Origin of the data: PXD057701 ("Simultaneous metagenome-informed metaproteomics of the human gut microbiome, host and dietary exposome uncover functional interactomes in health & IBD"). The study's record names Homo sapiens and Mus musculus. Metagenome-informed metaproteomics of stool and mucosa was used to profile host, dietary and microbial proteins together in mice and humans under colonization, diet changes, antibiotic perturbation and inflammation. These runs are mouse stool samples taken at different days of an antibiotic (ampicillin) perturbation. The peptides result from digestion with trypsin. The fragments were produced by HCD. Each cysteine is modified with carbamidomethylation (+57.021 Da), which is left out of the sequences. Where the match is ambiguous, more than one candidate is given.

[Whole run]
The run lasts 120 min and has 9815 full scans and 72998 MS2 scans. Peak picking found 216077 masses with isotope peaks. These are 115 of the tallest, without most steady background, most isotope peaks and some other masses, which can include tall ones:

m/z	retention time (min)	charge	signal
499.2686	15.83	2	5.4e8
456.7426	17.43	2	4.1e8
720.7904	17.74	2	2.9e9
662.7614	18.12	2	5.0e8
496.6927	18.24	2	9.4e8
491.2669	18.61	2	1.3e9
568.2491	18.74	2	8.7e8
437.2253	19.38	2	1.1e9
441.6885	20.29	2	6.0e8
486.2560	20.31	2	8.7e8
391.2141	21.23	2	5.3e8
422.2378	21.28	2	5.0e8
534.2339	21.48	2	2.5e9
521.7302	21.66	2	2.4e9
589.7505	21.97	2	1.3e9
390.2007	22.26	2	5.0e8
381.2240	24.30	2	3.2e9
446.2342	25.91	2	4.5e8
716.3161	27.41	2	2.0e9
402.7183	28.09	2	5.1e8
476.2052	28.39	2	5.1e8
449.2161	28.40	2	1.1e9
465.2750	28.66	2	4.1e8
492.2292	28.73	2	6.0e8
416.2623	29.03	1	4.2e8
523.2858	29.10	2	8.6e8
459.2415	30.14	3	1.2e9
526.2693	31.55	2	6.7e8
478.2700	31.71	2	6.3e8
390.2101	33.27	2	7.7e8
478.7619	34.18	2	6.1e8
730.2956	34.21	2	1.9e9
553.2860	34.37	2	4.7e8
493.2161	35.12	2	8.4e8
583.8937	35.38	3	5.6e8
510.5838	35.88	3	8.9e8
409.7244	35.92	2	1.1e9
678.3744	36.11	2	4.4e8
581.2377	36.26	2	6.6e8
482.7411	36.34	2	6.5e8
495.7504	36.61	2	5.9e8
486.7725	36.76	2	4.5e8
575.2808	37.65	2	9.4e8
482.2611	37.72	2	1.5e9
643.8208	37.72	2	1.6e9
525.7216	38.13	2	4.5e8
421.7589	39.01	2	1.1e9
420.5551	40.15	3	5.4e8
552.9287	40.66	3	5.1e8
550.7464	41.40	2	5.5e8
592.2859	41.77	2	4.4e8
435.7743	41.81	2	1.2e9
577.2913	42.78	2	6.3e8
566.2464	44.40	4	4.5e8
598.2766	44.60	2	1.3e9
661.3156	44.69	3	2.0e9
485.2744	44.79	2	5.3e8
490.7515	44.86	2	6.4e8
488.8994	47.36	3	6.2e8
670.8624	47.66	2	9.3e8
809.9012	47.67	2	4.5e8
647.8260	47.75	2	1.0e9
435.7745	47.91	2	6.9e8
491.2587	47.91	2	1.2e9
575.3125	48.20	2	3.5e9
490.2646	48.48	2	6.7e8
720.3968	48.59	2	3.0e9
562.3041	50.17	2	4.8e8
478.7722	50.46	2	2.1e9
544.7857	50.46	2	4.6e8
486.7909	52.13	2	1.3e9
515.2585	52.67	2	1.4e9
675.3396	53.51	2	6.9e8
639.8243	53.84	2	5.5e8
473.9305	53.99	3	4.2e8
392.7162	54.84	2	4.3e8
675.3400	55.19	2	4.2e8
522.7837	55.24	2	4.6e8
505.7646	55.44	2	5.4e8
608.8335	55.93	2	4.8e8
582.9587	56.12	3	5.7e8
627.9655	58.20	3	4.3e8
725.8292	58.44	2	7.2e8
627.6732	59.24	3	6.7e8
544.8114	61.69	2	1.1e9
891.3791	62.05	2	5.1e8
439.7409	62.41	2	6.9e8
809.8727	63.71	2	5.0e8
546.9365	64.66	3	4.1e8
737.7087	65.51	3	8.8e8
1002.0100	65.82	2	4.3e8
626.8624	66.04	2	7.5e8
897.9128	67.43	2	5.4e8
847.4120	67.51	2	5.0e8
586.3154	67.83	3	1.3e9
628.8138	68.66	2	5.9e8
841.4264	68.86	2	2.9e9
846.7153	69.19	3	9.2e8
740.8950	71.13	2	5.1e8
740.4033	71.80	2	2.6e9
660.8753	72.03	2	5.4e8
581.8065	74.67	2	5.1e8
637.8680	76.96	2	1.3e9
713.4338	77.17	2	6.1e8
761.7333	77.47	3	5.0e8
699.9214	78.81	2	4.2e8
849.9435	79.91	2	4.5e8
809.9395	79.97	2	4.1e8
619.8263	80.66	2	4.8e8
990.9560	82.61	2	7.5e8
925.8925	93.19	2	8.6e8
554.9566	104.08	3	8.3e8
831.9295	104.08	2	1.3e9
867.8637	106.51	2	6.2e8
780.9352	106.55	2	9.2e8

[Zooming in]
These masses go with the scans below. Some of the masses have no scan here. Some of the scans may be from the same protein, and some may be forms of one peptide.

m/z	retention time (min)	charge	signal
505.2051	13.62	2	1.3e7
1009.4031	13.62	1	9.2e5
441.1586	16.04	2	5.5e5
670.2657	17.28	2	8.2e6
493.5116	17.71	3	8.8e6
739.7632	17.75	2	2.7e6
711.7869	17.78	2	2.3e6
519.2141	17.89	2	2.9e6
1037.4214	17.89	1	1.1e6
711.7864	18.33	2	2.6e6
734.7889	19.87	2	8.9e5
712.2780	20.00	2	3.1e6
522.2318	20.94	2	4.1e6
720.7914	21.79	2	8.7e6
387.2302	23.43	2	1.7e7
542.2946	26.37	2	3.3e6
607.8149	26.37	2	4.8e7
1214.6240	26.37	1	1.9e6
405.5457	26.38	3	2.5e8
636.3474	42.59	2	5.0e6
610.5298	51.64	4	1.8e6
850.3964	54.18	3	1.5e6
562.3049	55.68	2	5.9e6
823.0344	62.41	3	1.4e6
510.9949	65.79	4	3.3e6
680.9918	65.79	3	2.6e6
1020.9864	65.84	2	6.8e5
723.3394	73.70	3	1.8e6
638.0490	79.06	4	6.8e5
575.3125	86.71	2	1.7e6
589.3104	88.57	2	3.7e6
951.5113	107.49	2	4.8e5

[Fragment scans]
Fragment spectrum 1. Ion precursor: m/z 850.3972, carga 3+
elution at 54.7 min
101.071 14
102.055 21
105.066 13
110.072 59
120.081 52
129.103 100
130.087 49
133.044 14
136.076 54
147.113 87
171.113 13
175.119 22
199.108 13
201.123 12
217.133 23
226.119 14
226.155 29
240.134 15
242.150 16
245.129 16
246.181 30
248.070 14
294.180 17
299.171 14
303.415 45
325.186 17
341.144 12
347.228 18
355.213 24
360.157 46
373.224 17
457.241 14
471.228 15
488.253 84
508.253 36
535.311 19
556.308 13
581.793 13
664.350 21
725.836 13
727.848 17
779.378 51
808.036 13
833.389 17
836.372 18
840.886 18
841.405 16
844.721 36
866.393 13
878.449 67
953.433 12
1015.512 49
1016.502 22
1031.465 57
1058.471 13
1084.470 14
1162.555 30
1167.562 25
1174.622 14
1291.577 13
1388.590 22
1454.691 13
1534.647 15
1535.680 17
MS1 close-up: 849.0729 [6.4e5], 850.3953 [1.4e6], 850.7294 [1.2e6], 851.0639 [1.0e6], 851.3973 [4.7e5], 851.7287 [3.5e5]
Proposed sequence: KPFDPENTEEAEFHVDESTTVK - 99%
Source protein: Alpha-1-antitrypsin 1-1 (Serpina1a, P07758, Mus musculus) (or a close relative)
Fragment assignments: 147.113 y1, 246.181 y2, 347.228 y3, 535.311 y5, 664.350 y6, 779.378 y7, 878.449 y8, 1015.512 y9, 508.253 y9^2, 1162.555 y10, 581.793 y10^2, 1031.465 y18^2, 226.155 b2, 373.224 b3, 488.253 b4, 1058.471 b9, 1534.647 b13, 836.372 b14^2, 129.103 y1-18, 130.087 y1-17, 105.066 b2-17^2, 355.213 b3-18, 471.228 b4-17, 844.721 parent-17^3, 201.123 internal TV, 217.133 internal PF-28, 245.129 internal PF, 341.144 internal PEN, 360.157 internal PFD, 102.055 Imm-E, 110.072 Imm-H, 120.081 Imm-F

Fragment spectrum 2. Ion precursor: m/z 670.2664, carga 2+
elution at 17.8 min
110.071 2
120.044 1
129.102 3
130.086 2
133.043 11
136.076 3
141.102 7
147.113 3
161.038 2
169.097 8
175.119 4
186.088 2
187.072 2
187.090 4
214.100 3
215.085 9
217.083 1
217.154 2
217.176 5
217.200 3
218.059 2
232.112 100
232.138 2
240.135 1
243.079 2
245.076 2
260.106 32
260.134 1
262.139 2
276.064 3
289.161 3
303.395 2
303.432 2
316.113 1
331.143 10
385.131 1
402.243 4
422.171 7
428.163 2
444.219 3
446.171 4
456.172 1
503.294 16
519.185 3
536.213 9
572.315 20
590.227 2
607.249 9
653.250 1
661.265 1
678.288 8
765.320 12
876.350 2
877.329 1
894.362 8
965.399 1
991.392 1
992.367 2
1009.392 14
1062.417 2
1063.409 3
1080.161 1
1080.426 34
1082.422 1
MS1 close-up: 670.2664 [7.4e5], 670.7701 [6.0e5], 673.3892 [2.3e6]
Proposed sequence: CVADESAANCDK - 99%
Source protein: Albumin (Alb, P07724, Mus musculus)
Fragment assignments: 147.113 y1, 262.139 y2, 422.171 y3, 536.213 y4, 607.249 y5, 678.288 y6, 765.320 y7, 894.362 y8, 1009.392 y9, 1080.426 y10, 260.106 b2, 331.143 b3, 446.171 b4, 129.102 y1-18, 130.086 y1-17, 519.185 y4-17, 590.227 y5-17, 876.350 y8-18, 877.329 y8-17, 992.367 y9-17, 1062.417 y10-18, 1063.409 y10-17, 428.163 b4-18, 133.043 a1, 232.112 a2, 661.265 parent-18^2, 186.088 internal AN, 187.072 internal AD, 217.083 internal ES, 245.076 internal DE, 276.064 internal CD, 316.113 internal ADE

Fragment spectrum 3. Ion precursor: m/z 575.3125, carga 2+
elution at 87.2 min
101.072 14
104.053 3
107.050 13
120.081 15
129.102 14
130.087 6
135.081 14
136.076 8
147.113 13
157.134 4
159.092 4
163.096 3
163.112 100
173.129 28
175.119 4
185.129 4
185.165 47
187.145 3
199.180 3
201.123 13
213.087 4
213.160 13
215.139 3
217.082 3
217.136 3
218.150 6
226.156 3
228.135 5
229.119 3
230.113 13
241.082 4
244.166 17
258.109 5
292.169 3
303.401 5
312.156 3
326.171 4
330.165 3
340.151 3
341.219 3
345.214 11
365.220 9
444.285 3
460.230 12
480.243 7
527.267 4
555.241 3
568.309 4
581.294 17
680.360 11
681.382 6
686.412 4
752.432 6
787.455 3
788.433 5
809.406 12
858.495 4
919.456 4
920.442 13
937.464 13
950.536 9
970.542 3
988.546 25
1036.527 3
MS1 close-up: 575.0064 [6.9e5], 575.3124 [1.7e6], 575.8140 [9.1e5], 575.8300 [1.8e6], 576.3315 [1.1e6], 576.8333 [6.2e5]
Proposed sequence: LVQEVTDFAK - 99%
Source protein: Albumin (Alb, P07724, Mus musculus)
Fragment assignments: 147.113 y1, 218.150 y2, 365.220 y3, 480.243 y4, 581.294 y5, 680.360 y6, 809.406 y7, 937.464 y8, 1036.527 y9, 213.160 b2, 341.219 b3, 129.102 y1-18, 130.087 y1-17, 201.123 y2-17, 919.456 y8-18, 920.442 y8-17, 460.230 y8-18^2, 185.165 a2, 312.156 internal EVT-18, 330.165 internal EVT, 101.072 Imm-Q, 120.081 Imm-F

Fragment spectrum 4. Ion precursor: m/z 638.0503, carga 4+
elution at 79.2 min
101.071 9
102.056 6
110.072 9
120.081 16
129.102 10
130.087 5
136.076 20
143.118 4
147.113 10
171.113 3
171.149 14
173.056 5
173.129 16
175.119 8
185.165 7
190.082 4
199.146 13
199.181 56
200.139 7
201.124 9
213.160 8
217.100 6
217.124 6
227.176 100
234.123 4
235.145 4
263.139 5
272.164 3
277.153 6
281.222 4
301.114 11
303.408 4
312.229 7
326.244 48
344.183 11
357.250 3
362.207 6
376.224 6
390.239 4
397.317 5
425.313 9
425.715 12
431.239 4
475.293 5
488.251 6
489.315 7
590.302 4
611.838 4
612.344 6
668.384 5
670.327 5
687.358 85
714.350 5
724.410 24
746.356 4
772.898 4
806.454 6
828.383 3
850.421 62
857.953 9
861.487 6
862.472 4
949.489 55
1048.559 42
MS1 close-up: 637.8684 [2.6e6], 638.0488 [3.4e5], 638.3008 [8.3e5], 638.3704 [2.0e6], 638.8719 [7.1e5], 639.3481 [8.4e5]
Proposed sequence: KPFDPENTEEAEFHVDESTTVK - 60%
Source protein: Alpha-1-antitrypsin 1-1 (Serpina1a, P07758, Mus musculus) (or a close relative), if the peptide is right
Fragment assignments: 147.113 y1, 746.356 y13^2, 488.251 b4, 714.350 b6, 828.383 b7, 129.102 y1-18, 130.087 y1-17, 102.056 Imm-E, 110.072 Imm-H, 120.081 Imm-F
Probable co-eluting peptide: LLVVYPWTQR (2+), giving 175.119 y1, 227.176 b2, 326.244 b3, 425.313 b4, 590.302 y4, 687.358 y5, 850.421 y6, 949.489 y7, 1048.559 y8

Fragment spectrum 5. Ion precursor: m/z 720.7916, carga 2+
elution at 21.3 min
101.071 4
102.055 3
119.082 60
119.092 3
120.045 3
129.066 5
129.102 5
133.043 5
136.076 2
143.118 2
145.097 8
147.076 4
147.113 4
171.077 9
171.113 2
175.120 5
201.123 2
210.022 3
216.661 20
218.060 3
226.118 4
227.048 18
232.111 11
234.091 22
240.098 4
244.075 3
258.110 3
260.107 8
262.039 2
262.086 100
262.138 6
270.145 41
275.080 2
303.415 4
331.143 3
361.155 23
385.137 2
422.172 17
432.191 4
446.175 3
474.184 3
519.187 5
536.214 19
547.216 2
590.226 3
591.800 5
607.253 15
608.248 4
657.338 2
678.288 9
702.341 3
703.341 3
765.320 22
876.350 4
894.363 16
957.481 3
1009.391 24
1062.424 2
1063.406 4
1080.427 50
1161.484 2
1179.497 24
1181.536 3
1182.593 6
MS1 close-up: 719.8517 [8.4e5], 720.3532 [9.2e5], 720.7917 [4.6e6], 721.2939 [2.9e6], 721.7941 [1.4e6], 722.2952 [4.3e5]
Relative to scan 2, the neutral mass is about 101.05 Da heavier. Recurring here: scan 2's y3, y4, y5, y6, y7, y8, y9 and y10. Moved by the same mass: scan 2's b2 to 361.155 (b3 here), b3 to 432.191 (b4 here), b4 to 547.216 (b5 here).
Proposed sequence: TCVADESAANCDK - 99%
Source protein: Albumin (Alb, P07724, Mus musculus)
Fragment assignments: 147.113 y1, 262.138 y2, 422.172 y3, 536.214 y4, 607.253 y5, 678.288 y6, 765.320 y7, 894.363 y8, 1009.391 y9, 1080.427 y10, 1179.497 y11, 262.086 b2, 361.155 b3, 432.191 b4, 547.216 b5, 129.102 y1-18, 519.187 y4-17, 590.226 y5-17, 876.350 y8-18, 1062.424 y10-18, 1063.406 y10-17, 1161.484 y11-18, 244.075 b2-18, 234.091 a2, 143.118 internal VA-28, 171.113 internal VA, 232.111 internal CV-28, 260.107 internal CV, 275.080 internal NC, 331.143 internal CVA, 102.055 Imm-E, 133.043 Imm-C(cam)

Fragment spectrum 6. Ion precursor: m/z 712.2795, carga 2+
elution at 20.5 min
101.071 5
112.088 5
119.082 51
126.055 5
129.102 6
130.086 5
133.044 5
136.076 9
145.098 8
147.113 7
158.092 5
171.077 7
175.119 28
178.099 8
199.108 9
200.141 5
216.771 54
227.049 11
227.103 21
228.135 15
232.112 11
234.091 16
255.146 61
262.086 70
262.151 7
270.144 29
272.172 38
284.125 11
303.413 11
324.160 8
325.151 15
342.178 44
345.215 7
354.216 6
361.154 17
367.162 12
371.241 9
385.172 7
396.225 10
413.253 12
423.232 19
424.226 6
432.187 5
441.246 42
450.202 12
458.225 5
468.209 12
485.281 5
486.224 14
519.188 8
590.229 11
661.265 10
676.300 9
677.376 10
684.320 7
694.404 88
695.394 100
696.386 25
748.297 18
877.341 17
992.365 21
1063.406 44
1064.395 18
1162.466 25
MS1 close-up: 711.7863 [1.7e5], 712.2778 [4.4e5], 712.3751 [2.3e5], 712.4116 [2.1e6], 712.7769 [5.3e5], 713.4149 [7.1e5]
Compared with scan 5, the neutral mass is about 17.02 Da lighter. Shared peaks include scan 5's b2, b3, b4 and y1. Moved by the same mass: that scan's y4 to 519.188, y5 to 590.229, y6 to 661.265, y7 to 748.297, y8 to 877.341.
Proposed sequence: TCVADESAAN(-17.03)CDK - 70%
Source protein: Albumin (Alb, P07724, Mus musculus), if the peptide is right
Fragment assignments: 147.113 y1, 519.188 y4, 590.229 y5, 661.265 y6, 748.297 y7, 877.341 y8, 992.365 y9, 1063.406 y10, 1162.466 y11, 262.086 b2, 361.154 b3, 432.187 b4, 129.102 y1-18, 130.086 y1-17, 234.091 a2, 133.044 Imm-C(cam)

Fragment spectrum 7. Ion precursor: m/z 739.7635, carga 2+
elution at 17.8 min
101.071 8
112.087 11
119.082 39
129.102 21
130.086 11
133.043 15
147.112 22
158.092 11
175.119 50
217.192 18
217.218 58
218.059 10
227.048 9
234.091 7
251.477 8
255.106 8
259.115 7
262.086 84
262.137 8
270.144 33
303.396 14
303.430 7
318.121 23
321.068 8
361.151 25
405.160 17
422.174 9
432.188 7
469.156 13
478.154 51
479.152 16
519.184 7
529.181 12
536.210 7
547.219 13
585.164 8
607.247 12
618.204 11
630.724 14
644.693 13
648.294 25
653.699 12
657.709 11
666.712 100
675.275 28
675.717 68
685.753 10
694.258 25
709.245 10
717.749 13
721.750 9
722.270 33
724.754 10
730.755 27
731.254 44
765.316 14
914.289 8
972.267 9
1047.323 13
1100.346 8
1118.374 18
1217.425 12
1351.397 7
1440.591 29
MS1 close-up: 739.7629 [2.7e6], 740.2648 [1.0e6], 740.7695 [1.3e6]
Relative to scan 5, the neutral mass is about 37.94 Da heavier. Recurring here: that scan's b4, b5, y1, y2, y3, y4, y5 and y7. Moved by the same mass: scan 5's y9 to 1047.323, y10 to 1118.374, y11 to 1217.425.
Proposed sequence: TCVADESAANCDK plus a calcium ion in place of two protons (+37.947 Da), site not determined - 90%
Source protein: Albumin (Alb, P07724, Mus musculus)
Fragment assignments: 147.112 y1, 262.137 y2, 422.174 y3, 536.210 y4, 607.247 y5, 765.316 y7, 1047.323 y9, 1118.374 y10, 1217.425 y11, 262.086 b2, 361.151 b3, 432.188 b4, 547.219 b5, 129.102 y1-18, 130.086 y1-17, 519.184 y4-17, 914.289 y8-18, 1100.346 y10-18, 234.091 a2, 730.755 parent-18^2, 731.254 parent-17^2, 133.043 Imm-C(cam)

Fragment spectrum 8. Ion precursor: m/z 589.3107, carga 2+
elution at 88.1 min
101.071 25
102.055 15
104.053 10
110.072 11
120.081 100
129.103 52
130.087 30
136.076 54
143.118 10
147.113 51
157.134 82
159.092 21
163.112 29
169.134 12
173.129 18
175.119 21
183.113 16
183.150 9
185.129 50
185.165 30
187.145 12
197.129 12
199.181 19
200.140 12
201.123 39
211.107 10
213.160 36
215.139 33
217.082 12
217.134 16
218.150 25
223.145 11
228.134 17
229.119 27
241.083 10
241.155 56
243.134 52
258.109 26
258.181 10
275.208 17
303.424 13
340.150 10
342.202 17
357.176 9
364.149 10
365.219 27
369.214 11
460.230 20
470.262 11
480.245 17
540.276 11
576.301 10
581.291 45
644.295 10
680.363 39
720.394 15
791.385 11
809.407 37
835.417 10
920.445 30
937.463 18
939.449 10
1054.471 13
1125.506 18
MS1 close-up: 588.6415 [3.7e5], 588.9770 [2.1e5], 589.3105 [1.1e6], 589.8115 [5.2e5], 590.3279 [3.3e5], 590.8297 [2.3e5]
Relative to scan 3, the neutral mass is about 28.00 Da heavier. Recurring here: scan 3's y1, y2, y3, y4, y5, y6, y7 and y8. Moved by the same mass: that scan's b2 to 241.155, b3 to 369.214.
Proposed sequence: (+27.99)-LVQEVTDFAK - 85%
Source protein: Albumin (Alb, P07724, Mus musculus)
Fragment assignments: 147.113 y1, 218.150 y2, 365.219 y3, 480.245 y4, 581.291 y5, 680.363 y6, 809.407 y7, 937.463 y8, 241.155 b2, 369.214 b3, 129.103 y1-18, 130.087 y1-17, 200.140 y2-18, 201.123 y2-17, 920.445 y8-17, 460.230 y8-18^2, 223.145 b2-18, 213.160 a2, 357.176 internal VQE, 364.149 internal TDF, 101.071 Imm-Q, 102.055 Imm-E, 120.081 Imm-F

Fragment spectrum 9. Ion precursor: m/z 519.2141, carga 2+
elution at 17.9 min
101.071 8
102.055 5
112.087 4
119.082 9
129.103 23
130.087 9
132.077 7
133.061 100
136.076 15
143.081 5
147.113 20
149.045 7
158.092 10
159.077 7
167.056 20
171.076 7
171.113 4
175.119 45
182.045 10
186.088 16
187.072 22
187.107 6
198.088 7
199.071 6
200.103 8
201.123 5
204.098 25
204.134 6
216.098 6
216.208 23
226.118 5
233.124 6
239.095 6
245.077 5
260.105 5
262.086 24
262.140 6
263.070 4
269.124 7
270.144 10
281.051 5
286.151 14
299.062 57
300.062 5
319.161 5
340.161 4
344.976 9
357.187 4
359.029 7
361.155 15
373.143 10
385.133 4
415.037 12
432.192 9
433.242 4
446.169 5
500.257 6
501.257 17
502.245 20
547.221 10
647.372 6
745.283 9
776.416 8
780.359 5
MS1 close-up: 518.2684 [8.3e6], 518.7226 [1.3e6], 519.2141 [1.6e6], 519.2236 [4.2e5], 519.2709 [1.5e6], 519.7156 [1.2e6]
Compared with scan 5, this peptide measures about 403.15 Da lighter. The peaks in common include that scan's b2, b3, b4 and b5. Shifted by that mass: that scan's y4 to 133.061 (y1 here), y5 to 204.098 (y2 here).
Proposed sequence: TCVADESAAN - 99%
Source protein: Albumin (Alb, P07724, Mus musculus)
Fragment assignments: 133.061 y1, 204.098 y2, 262.086 b2, 361.155 b3, 432.192 b4, 547.221 b5, 186.088 y2-18, 187.072 y2-17, 745.283 b7-18, 446.169 internal CVAD, 102.055 Imm-E

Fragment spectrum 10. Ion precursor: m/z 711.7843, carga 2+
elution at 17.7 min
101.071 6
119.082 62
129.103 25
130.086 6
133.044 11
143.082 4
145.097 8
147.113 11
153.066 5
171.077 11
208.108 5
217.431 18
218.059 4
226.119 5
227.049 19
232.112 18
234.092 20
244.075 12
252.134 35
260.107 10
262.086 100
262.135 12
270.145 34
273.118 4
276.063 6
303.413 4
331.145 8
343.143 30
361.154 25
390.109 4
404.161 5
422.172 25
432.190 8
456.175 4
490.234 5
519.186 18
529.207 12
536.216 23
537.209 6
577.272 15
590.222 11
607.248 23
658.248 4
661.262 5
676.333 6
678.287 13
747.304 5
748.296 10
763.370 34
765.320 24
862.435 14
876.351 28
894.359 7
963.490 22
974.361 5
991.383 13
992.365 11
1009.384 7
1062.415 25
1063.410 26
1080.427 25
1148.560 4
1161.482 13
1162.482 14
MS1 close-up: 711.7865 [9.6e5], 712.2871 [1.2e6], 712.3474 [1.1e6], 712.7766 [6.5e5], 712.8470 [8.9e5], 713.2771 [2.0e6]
Relative to scan 5, the neutral mass is about 18.01 Da lighter. Shared peaks include that scan's b4, y1, y3, y4, y5, y6, y7 and y8. Moved by the same mass: scan 5's b5 to 529.207, y9 to 991.383, y10 to 1062.415, y11 to 1161.482.
Proposed sequence: TCVAD(-18.01)ESAANCDK - 80%; TCVADE(-18.01)SAANCDK - 5%
Localization is not certain.
Source protein: Albumin (Alb, P07724, Mus musculus)
Fragment assignments under the best match: 147.113 y1, 422.172 y3, 536.216 y4, 607.248 y5, 678.287 y6, 765.320 y7, 894.359 y8, 991.383 y9, 1062.415 y10, 1161.482 y11, 661.262 y12^2, 262.086 b2, 361.154 b3, 432.190 b4, 529.207 b5, 658.248 b6, 129.103 y1-18, 130.086 y1-17, 404.161 y3-18, 519.186 y4-17, 590.222 y5-17, 747.304 y7-18, 748.296 y7-17, 876.351 y8-18, 974.361 y9-17, 244.075 b2-18, 343.143 b3-18, 234.092 a2, 143.082 internal AA, 232.112 internal CV-28, 260.107 internal CV, 276.063 internal CD, 331.145 internal CVA, 390.109 internal NCD, 133.044 Imm-C(cam), 1063.410 y10 iso1, 1162.482 y11 iso1

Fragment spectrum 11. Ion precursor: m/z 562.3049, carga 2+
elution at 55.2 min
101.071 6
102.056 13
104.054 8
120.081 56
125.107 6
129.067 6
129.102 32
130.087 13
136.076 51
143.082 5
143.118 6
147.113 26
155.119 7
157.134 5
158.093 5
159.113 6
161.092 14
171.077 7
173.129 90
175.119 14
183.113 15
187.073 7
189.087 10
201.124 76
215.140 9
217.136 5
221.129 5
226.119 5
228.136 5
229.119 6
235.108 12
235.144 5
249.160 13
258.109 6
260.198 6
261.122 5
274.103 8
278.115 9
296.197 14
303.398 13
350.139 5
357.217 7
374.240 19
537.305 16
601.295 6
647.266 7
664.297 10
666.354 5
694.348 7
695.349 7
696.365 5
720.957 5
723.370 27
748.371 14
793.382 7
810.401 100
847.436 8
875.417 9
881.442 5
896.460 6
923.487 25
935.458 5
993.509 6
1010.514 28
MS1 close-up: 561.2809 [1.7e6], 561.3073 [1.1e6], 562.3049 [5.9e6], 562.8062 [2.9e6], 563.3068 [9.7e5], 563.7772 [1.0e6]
Proposed sequence: LSISGEYNLK - 99%
Source protein: Alpha-1-antitrypsin 1-1 (Serpina1a, P07758, Mus musculus) (or a close relative)
Fragment assignments: 147.113 y1, 260.198 y2, 374.240 y3, 537.305 y4, 666.354 y5, 723.370 y6, 810.401 y7, 923.487 y8, 1010.514 y9, 201.124 b2, 129.102 y1-18, 130.087 y1-17, 357.217 y3-17, 793.382 y7-17, 183.113 b2-18, 296.197 b3-18, 173.129 a2, 187.073 internal GE, 228.136 internal NL, 274.103 internal SGE, 278.115 internal YN, 102.056 Imm-E, 136.076 Imm-Y

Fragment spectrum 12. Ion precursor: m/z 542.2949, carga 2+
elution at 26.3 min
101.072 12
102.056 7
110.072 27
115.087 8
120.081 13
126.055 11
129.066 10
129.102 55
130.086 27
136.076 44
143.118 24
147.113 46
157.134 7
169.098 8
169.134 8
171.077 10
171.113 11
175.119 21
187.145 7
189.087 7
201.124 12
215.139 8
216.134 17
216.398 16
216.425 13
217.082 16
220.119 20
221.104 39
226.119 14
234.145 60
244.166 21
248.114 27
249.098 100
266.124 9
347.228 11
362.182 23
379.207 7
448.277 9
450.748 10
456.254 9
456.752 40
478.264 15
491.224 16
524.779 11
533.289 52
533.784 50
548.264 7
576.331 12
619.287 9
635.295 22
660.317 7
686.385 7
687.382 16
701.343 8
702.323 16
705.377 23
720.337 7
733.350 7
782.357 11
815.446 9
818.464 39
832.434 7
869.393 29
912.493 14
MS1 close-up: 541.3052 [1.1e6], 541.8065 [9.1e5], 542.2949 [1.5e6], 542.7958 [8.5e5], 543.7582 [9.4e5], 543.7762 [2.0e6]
Proposed sequence: QHLEQTLSK - 99%
Source protein: Alpha-1-antitrypsin 1-1 (Serpina1a, P07758, Mus musculus) (or a close relative)
Fragment assignments: 147.113 y1, 234.145 y2, 347.228 y3, 448.277 y4, 576.331 y5, 705.377 y6, 818.464 y7, 478.264 y8^2, 266.124 b2, 379.207 b3, 129.102 y1-18, 130.086 y1-17, 216.134 y2-18, 248.114 b2-18, 249.098 b2-17, 362.182 b3-17, 491.224 b4-17, 619.287 b5-17, 720.337 b6-17, 832.434 b7-18, 101.072 a1, 533.289 parent-18^2, 533.784 parent-17^2, 187.145 internal TL-28, 201.124 internal LS, 215.139 internal TL, 102.056 Imm-E, 110.072 Imm-H

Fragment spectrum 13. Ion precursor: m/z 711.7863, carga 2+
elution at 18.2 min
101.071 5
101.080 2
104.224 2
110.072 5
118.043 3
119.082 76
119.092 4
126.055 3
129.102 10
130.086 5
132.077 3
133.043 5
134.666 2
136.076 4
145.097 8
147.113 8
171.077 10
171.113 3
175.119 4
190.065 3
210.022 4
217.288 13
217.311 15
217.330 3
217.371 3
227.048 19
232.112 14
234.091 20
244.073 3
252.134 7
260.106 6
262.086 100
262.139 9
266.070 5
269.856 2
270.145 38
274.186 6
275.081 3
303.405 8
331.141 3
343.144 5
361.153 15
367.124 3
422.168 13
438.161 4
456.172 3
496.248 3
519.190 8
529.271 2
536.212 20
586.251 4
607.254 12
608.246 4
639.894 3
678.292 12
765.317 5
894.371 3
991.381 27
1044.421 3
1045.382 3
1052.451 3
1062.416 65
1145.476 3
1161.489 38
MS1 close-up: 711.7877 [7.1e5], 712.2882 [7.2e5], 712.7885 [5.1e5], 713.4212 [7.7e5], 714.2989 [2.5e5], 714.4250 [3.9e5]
Compared with scan 5, this peptide measures about 18.01 Da lighter. The peaks in common include scan 5's y1, y2, y3, y4, y5, y6, y7 and y8. Shifted by that mass: that scan's y9 to 991.381, y10 to 1062.416, y11 to 1161.489.
Proposed sequence: TCVAD(-18.01)ESAANCDK - 85%
Source protein: Albumin (Alb, P07724, Mus musculus)
Fragment assignments: 147.113 y1, 262.139 y2, 422.168 y3, 536.212 y4, 607.254 y5, 678.292 y6, 765.317 y7, 894.371 y8, 991.381 y9, 1062.416 y10, 1161.489 y11, 262.086 b2, 361.153 b3, 129.102 y1-18, 130.086 y1-17, 519.190 y4-17, 1045.382 y10-17, 244.073 b2-18, 343.144 b3-18, 234.091 a2, 171.113 internal VA, 232.112 internal CV-28, 260.106 internal CV, 275.081 internal NC, 331.141 internal CVA, 133.043 Imm-C(cam)

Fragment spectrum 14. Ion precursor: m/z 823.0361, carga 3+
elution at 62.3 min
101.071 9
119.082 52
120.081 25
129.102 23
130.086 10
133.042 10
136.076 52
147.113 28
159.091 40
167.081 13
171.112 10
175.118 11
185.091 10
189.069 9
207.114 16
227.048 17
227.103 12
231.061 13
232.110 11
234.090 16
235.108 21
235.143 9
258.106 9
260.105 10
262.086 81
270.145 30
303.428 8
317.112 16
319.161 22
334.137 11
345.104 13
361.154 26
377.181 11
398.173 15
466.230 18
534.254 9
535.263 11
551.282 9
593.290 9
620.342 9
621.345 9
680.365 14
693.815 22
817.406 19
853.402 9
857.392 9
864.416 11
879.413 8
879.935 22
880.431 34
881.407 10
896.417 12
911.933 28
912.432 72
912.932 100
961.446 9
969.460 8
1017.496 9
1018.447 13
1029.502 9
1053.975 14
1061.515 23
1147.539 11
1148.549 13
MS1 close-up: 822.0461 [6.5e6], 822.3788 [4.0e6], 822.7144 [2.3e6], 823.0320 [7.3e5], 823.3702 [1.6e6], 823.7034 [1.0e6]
Proposed sequence: TCVADESAANCDKS(+27.99)LHTLFGDK - 15%; TCVADES(+27.99)AANCDKSLHTLFGDK - 15%; TCVADESAANCDK(+27.99)SLHTLFGDK - 5%
Localization is not certain.
Source protein: Albumin (Alb, P07724, Mus musculus), if the peptide is right
Fragment assignments under the best match: 147.113 y1, 319.161 y3, 466.230 y4, 680.365 y6, 896.417 y16^2, 1018.447 y18^2, 1053.975 y19^2, 262.086 b2, 361.154 b3, 129.102 y1-18, 130.086 y1-17, 234.090 a2, 120.081 Imm-F, 133.042 Imm-C(cam)

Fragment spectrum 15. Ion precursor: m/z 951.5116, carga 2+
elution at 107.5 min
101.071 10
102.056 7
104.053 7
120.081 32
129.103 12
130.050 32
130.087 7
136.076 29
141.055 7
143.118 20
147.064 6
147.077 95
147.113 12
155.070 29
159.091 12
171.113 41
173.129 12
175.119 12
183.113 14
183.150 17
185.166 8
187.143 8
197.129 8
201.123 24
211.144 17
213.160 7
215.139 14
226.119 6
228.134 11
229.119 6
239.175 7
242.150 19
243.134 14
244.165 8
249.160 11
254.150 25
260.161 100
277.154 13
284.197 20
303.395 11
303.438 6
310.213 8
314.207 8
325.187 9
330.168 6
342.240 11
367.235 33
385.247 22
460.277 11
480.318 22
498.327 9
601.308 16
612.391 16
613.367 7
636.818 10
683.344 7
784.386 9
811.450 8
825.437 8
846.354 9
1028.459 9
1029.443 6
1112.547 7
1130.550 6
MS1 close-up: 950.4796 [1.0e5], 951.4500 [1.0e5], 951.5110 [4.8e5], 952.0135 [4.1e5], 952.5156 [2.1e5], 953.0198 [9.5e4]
Proposed sequence: AVLTIDETGTEAAAVTVLQ - 99%
Source protein: Alpha-1-antitrypsin 1-1 (Serpina1a, P07758, Mus musculus)
Fragment assignments: 147.077 y1, 260.161 y2, 460.277 y4, 171.113 b2, 284.197 b3, 385.247 b4, 498.327 b5, 1130.550 b11, 130.050 y1-17, 242.150 y2-18, 243.134 y2-17, 367.235 b4-18, 480.318 b5-18, 825.437 b8-18, 1112.547 b11-18, 143.118 a2, 173.129 internal VT-28, 183.113 internal VT-18, 185.166 internal VL-28, 187.143 internal LT-28, 197.129 internal LT-18, 201.123 internal VT, 213.160 internal VL, 215.139 internal LT, 229.119 internal ID, 314.207 internal VLT, 330.168 internal TID, 101.071 Imm-Q, 102.056 Imm-E

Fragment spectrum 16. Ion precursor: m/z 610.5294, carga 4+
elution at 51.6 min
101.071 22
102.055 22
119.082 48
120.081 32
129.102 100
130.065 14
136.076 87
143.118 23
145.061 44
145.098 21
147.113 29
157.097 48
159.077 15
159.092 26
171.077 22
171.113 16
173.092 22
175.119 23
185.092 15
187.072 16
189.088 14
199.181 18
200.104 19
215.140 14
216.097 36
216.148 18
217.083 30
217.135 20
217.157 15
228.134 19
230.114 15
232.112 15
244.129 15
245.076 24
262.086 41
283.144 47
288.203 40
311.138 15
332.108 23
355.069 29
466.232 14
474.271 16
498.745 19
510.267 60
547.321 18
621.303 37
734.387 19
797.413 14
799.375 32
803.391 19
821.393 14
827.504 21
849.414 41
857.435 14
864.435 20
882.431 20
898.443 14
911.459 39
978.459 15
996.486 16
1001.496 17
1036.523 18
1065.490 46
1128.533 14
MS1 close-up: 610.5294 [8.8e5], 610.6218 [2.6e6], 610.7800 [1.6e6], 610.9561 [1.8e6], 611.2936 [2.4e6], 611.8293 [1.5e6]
Proposed sequence: TCVADESAANCDKSLHTLFGDK - 60%
Source protein: Albumin (Alb, P07724, Mus musculus), if the peptide is right
Fragment assignments: 147.113 y1, 466.232 y4, 803.391 y14^2, 882.431 y16^2, 262.086 b2, 129.102 y1-18, 244.129 y2-18, 102.055 Imm-E, 120.081 Imm-F

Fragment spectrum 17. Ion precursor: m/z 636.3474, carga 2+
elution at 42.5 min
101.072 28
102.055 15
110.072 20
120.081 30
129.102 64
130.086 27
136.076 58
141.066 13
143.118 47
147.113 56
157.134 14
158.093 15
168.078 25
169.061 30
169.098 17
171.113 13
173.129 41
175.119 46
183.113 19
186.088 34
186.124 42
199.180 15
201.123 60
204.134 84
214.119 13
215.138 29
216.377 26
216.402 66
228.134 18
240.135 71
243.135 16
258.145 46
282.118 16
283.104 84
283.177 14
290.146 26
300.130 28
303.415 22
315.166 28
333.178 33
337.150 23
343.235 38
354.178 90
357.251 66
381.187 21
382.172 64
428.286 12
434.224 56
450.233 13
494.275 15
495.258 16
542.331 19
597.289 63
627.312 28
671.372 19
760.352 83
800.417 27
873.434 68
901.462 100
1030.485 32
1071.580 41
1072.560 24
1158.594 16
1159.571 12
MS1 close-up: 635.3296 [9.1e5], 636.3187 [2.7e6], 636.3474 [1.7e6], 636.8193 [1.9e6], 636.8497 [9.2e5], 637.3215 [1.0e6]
Proposed sequence: LSGITEENAPLK - 99%
Source protein: Alpha-1-antitrypsin 1-1 (Serpina1a, P07758, Mus musculus) (or a close relative)
Fragment assignments: 147.113 y1, 357.251 y3, 428.286 y4, 542.331 y5, 671.372 y6, 800.417 y7, 901.462 y8, 1158.594 y11, 201.123 b2, 258.145 b3, 129.102 y1-18, 130.086 y1-17, 183.113 b2-18, 240.135 b3-18, 173.129 a2, 102.055 Imm-E

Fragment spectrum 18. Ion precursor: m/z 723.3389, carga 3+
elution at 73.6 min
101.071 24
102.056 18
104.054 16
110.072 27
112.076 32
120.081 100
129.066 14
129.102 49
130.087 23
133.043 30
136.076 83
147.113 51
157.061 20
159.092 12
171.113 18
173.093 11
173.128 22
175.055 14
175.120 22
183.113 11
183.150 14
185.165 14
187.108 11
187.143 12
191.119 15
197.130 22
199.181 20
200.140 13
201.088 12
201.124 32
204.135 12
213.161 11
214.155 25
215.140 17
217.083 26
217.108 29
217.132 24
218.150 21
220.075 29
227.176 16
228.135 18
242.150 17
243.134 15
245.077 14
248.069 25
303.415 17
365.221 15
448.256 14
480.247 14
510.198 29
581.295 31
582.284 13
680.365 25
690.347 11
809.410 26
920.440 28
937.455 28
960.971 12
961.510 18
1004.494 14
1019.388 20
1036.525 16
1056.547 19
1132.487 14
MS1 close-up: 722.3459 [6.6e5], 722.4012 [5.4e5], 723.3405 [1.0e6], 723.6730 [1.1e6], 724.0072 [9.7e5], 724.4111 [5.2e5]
Against scan 8, this peptide measures about 990.39 Da heavier. Recurring here: scan 8's y1, y2, y3, y4, y5, y6, y7 and y8.
Proposed sequence: CSYDEHAK(+27.99)LVQEVTDFAK - 85%
Source protein: Albumin (Alb, P07724, Mus musculus)
Fragment assignments: 147.113 y1, 218.150 y2, 365.221 y3, 183.113 y3^2, 480.247 y4, 581.295 y5, 680.365 y6, 809.410 y7, 937.455 y8, 1036.525 y9, 960.971 y16^2, 1004.494 y17^2, 248.069 b2, 1019.388 b8, 510.198 b8^2, 1132.487 b9, 129.102 y1-18, 130.087 y1-17, 200.140 y2-18, 201.124 y2-17, 920.440 y8-17, 133.043 a1, 220.075 a2, 185.165 internal LV-28, 213.161 internal LV, 217.083 internal TD, 228.135 internal AK(+27.99), 245.077 internal DE, 101.071 Imm-Q, 102.056 Imm-E, 110.072 Imm-H, 120.081 Imm-F, 136.076 Imm-Y

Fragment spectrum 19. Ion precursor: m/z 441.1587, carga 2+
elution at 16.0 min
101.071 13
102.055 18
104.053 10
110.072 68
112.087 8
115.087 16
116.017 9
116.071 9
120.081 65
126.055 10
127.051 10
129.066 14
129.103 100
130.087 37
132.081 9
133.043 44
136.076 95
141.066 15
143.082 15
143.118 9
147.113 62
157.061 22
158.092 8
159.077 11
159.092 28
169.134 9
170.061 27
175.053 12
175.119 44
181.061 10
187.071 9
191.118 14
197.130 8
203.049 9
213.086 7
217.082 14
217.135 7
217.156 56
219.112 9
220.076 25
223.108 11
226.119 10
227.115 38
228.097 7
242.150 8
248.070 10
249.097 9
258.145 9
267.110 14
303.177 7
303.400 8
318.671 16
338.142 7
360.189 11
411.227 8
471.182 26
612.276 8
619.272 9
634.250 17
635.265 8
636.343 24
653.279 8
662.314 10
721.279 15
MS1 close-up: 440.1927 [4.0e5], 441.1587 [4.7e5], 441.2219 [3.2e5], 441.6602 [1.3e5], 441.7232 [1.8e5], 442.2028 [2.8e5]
Proposed sequence: CSYDEHA - 65%
Source protein: Albumin (Alb, P07724, Mus musculus), if the peptide is right
Fragment assignments: 227.115 y2, 471.182 y4, 634.250 y5, 721.279 y6, 248.070 b2, 338.142 y3-18, 133.043 a1, 220.076 a2, 102.055 Imm-E, 110.072 Imm-H, 136.076 Imm-Y

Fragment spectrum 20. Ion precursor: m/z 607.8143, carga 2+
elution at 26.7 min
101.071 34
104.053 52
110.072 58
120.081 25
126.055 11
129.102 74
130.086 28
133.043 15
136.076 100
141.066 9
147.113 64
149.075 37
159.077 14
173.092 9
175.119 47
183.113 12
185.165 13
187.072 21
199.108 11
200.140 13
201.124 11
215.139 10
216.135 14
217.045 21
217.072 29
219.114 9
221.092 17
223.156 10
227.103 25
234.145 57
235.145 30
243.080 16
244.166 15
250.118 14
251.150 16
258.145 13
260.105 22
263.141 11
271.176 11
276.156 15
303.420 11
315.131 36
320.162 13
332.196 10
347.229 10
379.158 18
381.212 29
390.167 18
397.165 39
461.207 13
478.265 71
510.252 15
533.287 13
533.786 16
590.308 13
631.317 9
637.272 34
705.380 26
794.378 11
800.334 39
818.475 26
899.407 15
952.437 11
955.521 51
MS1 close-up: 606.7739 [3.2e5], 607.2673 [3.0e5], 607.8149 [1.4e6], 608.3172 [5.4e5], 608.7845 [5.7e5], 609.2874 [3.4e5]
Compared with scan 12, the neutral mass is about 131.04 Da heavier. The two peak together, so the shorter may have broken off the longer in the ion source. Recurring here: scan 12's y1, y2, y3, y6 and y8^2. Moved by the same mass: scan 12's b2 to 397.165 (b3 here), b3 to 510.252 (b4 here).
Proposed sequence: MQHLEQTLSK - 99%
Source protein: Alpha-1-antitrypsin 1-1 (Serpina1a, P07758, Mus musculus) (or a close relative)
Fragment assignments: 147.113 y1, 234.145 y2, 347.229 y3, 705.380 y6, 955.521 y8, 478.265 y8^2, 260.105 b2, 397.165 b3, 510.252 b4, 129.102 y1-18, 130.086 y1-17, 216.135 y2-18, 533.287 y9-18^2, 533.786 y9-17^2, 243.080 b2-17, 379.158 b3-18, 101.071 Imm-Q, 104.053 Imm-M, 110.072 Imm-H

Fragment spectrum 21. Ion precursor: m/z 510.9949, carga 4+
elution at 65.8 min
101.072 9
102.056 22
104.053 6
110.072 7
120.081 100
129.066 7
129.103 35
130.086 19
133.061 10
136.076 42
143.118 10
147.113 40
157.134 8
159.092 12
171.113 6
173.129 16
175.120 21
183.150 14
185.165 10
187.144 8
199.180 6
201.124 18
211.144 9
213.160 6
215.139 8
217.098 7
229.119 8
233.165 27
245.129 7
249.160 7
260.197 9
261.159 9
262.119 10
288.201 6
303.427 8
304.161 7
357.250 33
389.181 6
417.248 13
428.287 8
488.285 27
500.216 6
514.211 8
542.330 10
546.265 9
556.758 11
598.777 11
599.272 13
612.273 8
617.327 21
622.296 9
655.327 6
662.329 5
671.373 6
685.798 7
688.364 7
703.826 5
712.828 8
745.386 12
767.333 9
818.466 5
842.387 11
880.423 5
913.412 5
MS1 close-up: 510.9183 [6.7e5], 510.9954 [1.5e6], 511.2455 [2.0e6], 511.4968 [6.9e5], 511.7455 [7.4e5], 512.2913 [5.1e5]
Compared with scan 17, this peptide measures about 769.27 Da heavier. Recurring here: that scan's y1, y3, y4, y5 and y6.
Proposed sequence: IFNNGADLSGITEENAPLK with a calcium ion in place of two protons (+37.947 Da) (unlocalised) - 90%
Source protein: Alpha-1-antitrypsin 1-1 (Serpina1a, P07758, Mus musculus) (or a close relative)
Fragment assignments: 147.113 y1, 260.197 y2, 357.250 y3, 428.287 y4, 542.330 y5, 671.373 y6, 598.777 y11^2, 712.828 y13^2, 261.159 b2, 546.265 b5, 129.103 y1-18, 130.086 y1-17, 703.826 y13-18^2, 233.165 a2, 102.056 Imm-E, 120.081 Imm-F

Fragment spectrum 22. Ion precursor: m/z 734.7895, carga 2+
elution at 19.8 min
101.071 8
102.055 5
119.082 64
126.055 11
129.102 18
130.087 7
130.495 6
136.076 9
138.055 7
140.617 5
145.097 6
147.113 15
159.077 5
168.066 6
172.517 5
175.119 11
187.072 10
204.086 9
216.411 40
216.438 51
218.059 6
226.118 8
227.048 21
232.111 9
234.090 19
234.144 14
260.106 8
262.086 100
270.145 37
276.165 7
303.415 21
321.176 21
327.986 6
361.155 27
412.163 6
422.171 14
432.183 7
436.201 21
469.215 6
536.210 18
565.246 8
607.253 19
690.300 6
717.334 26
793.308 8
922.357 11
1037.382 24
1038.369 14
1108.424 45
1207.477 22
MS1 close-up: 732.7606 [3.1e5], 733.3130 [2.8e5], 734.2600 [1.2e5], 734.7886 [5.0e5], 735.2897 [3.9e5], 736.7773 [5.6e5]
Against scan 5, this peptide measures about 28.00 Da heavier. Shared peaks include that scan's b2, b3, b4, y1, y3, y4 and y5. Shifted by that mass: that scan's y7 to 793.308, y8 to 922.357, y9 to 1037.382, y10 to 1108.424, y11 to 1207.477.
Proposed sequence: TCVADES(+27.99)AANCDK - 85%
Source protein: Albumin (Alb, P07724, Mus musculus)
Fragment assignments: 147.113 y1, 422.171 y3, 536.210 y4, 607.253 y5, 793.308 y7, 922.357 y8, 1037.382 y9, 1108.424 y10, 1207.477 y11, 262.086 b2, 361.155 b3, 432.183 b4, 129.102 y1-18, 130.087 y1-17, 234.090 a2, 102.055 Imm-E

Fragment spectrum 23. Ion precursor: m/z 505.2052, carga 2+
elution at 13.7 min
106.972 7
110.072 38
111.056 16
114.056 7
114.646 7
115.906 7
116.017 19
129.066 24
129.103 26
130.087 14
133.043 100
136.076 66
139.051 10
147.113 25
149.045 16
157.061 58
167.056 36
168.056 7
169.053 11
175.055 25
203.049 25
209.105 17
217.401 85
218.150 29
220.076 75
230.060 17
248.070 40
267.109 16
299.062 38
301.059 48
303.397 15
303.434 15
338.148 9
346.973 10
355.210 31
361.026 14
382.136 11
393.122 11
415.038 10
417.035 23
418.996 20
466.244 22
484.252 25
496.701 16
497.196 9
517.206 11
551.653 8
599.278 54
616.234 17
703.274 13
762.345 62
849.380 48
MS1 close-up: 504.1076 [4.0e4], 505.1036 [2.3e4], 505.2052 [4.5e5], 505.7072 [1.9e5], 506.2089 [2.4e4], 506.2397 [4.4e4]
Compared with scan 18, this peptide measures about 1158.60 Da lighter. Shared peaks include that scan's b2, y1 and y2.
Proposed sequence: CSYDEHAK - 99%
Source protein: Albumin (Alb, P07724, Mus musculus)
Fragment assignments: 147.113 y1, 218.150 y2, 355.210 y3, 484.252 y4, 599.278 y5, 762.345 y6, 849.380 y7, 248.070 b2, 129.103 y1-18, 130.087 y1-17, 466.244 y4-18, 230.060 b2-18, 393.122 b3-18, 133.043 a1, 220.076 a2, 209.105 internal HA, 267.109 internal EH, 338.148 internal EHA, 382.136 internal DEH, 110.072 Imm-H, 136.076 Imm-Y

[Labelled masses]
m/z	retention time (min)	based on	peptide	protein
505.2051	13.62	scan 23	CSYDEHAK	Alb
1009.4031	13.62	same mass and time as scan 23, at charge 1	CSYDEHAK	Alb
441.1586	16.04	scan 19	CSYDEHA (uncertain)	Alb, if the peptide is right
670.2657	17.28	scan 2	CVADESAANCDK	Alb
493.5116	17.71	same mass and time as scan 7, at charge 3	TCVADESAANCDK and a calcium ion in place of two protons (+37.947 Da), position not fixed by the fragments	Alb
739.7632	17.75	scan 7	TCVADESAANCDK plus a calcium ion in place of two protons (+37.947 Da), site not determined	Alb
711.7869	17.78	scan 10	TCVAD(-18.01)ESAANCDK (site uncertain)	Alb
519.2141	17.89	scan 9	TCVADESAAN	Alb
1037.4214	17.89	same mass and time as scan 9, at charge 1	TCVADESAAN	Alb
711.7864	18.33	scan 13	TCVAD(-18.01)ESAANCDK	Alb
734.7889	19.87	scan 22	TCVADES(+27.99)AANCDK	Alb
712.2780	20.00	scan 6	TCVADESAAN(-17.03)CDK (uncertain)	Alb, if the peptide is right
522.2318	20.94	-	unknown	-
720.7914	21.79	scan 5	TCVADESAANCDK	Alb
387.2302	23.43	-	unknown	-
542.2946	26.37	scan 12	QHLEQTLSK	Serpina1a (or a close relative)
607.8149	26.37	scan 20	MQHLEQTLSK	Serpina1a (or a close relative)
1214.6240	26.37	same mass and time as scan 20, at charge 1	MQHLEQTLSK	Serpina1a (or a close relative)
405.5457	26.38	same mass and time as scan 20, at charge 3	MQHLEQTLSK	Serpina1a (or a close relative)
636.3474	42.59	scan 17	LSGITEENAPLK	Serpina1a (or a close relative)
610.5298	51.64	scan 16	TCVADESAANCDKSLHTLFGDK (uncertain)	Alb, if the peptide is right
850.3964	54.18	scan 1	KPFDPENTEEAEFHVDESTTVK	Serpina1a (or a close relative)
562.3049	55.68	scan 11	LSISGEYNLK	Serpina1a (or a close relative)
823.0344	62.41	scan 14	TCVADESAANCDKS(+27.99)LHTLFGDK (only a guess)	Alb, if the peptide is right
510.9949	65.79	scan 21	IFNNGADLSGITEENAPLK plus a calcium ion in place of two protons (+37.947 Da), site not determined	Serpina1a (or a close relative)
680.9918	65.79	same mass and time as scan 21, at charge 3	IFNNGADLSGITEENAPLK plus a calcium ion in place of two protons (+37.947 Da), site not determined	Serpina1a (or a close relative)
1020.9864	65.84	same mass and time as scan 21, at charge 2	IFNNGADLSGITEENAPLK, carrying a calcium ion in place of two protons (+37.947 Da) at an undetermined site	Serpina1a (or a close relative)
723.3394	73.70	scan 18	CSYDEHAK(+27.99)LVQEVTDFAK	Alb
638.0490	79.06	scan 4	KPFDPENTEEAEFHVDESTTVK (uncertain)	Serpina1a (or a close relative), if the peptide is right
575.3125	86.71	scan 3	LVQEVTDFAK	Alb
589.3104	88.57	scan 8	(+27.99)-LVQEVTDFAK	Alb
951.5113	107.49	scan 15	AVLTIDETGTEAAAVTVLQ	Serpina1a

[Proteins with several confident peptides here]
- Scans 1, 11, 12, 15, 17, 20 and 21: 7 peptides of Alpha-1-antitrypsin 1-1 (Serpina1a, P07758, Mus musculus). These scans cover residues 214-235, 278-287, 309-318, 329-347 and 355-373 of its 413 residues. 6 of the peptides could also come from a close relative. Scan 4 may belong here too.
- Scans 2, 3, 5, 7, 8, 9, 10, 13, 18, 22 and 23: 6 peptides of Albumin (Alb, P07724, Mus musculus). These scans cover residues 58-88 of its 608 residues. Scans 6, 14, 16 and 19 may belong here too.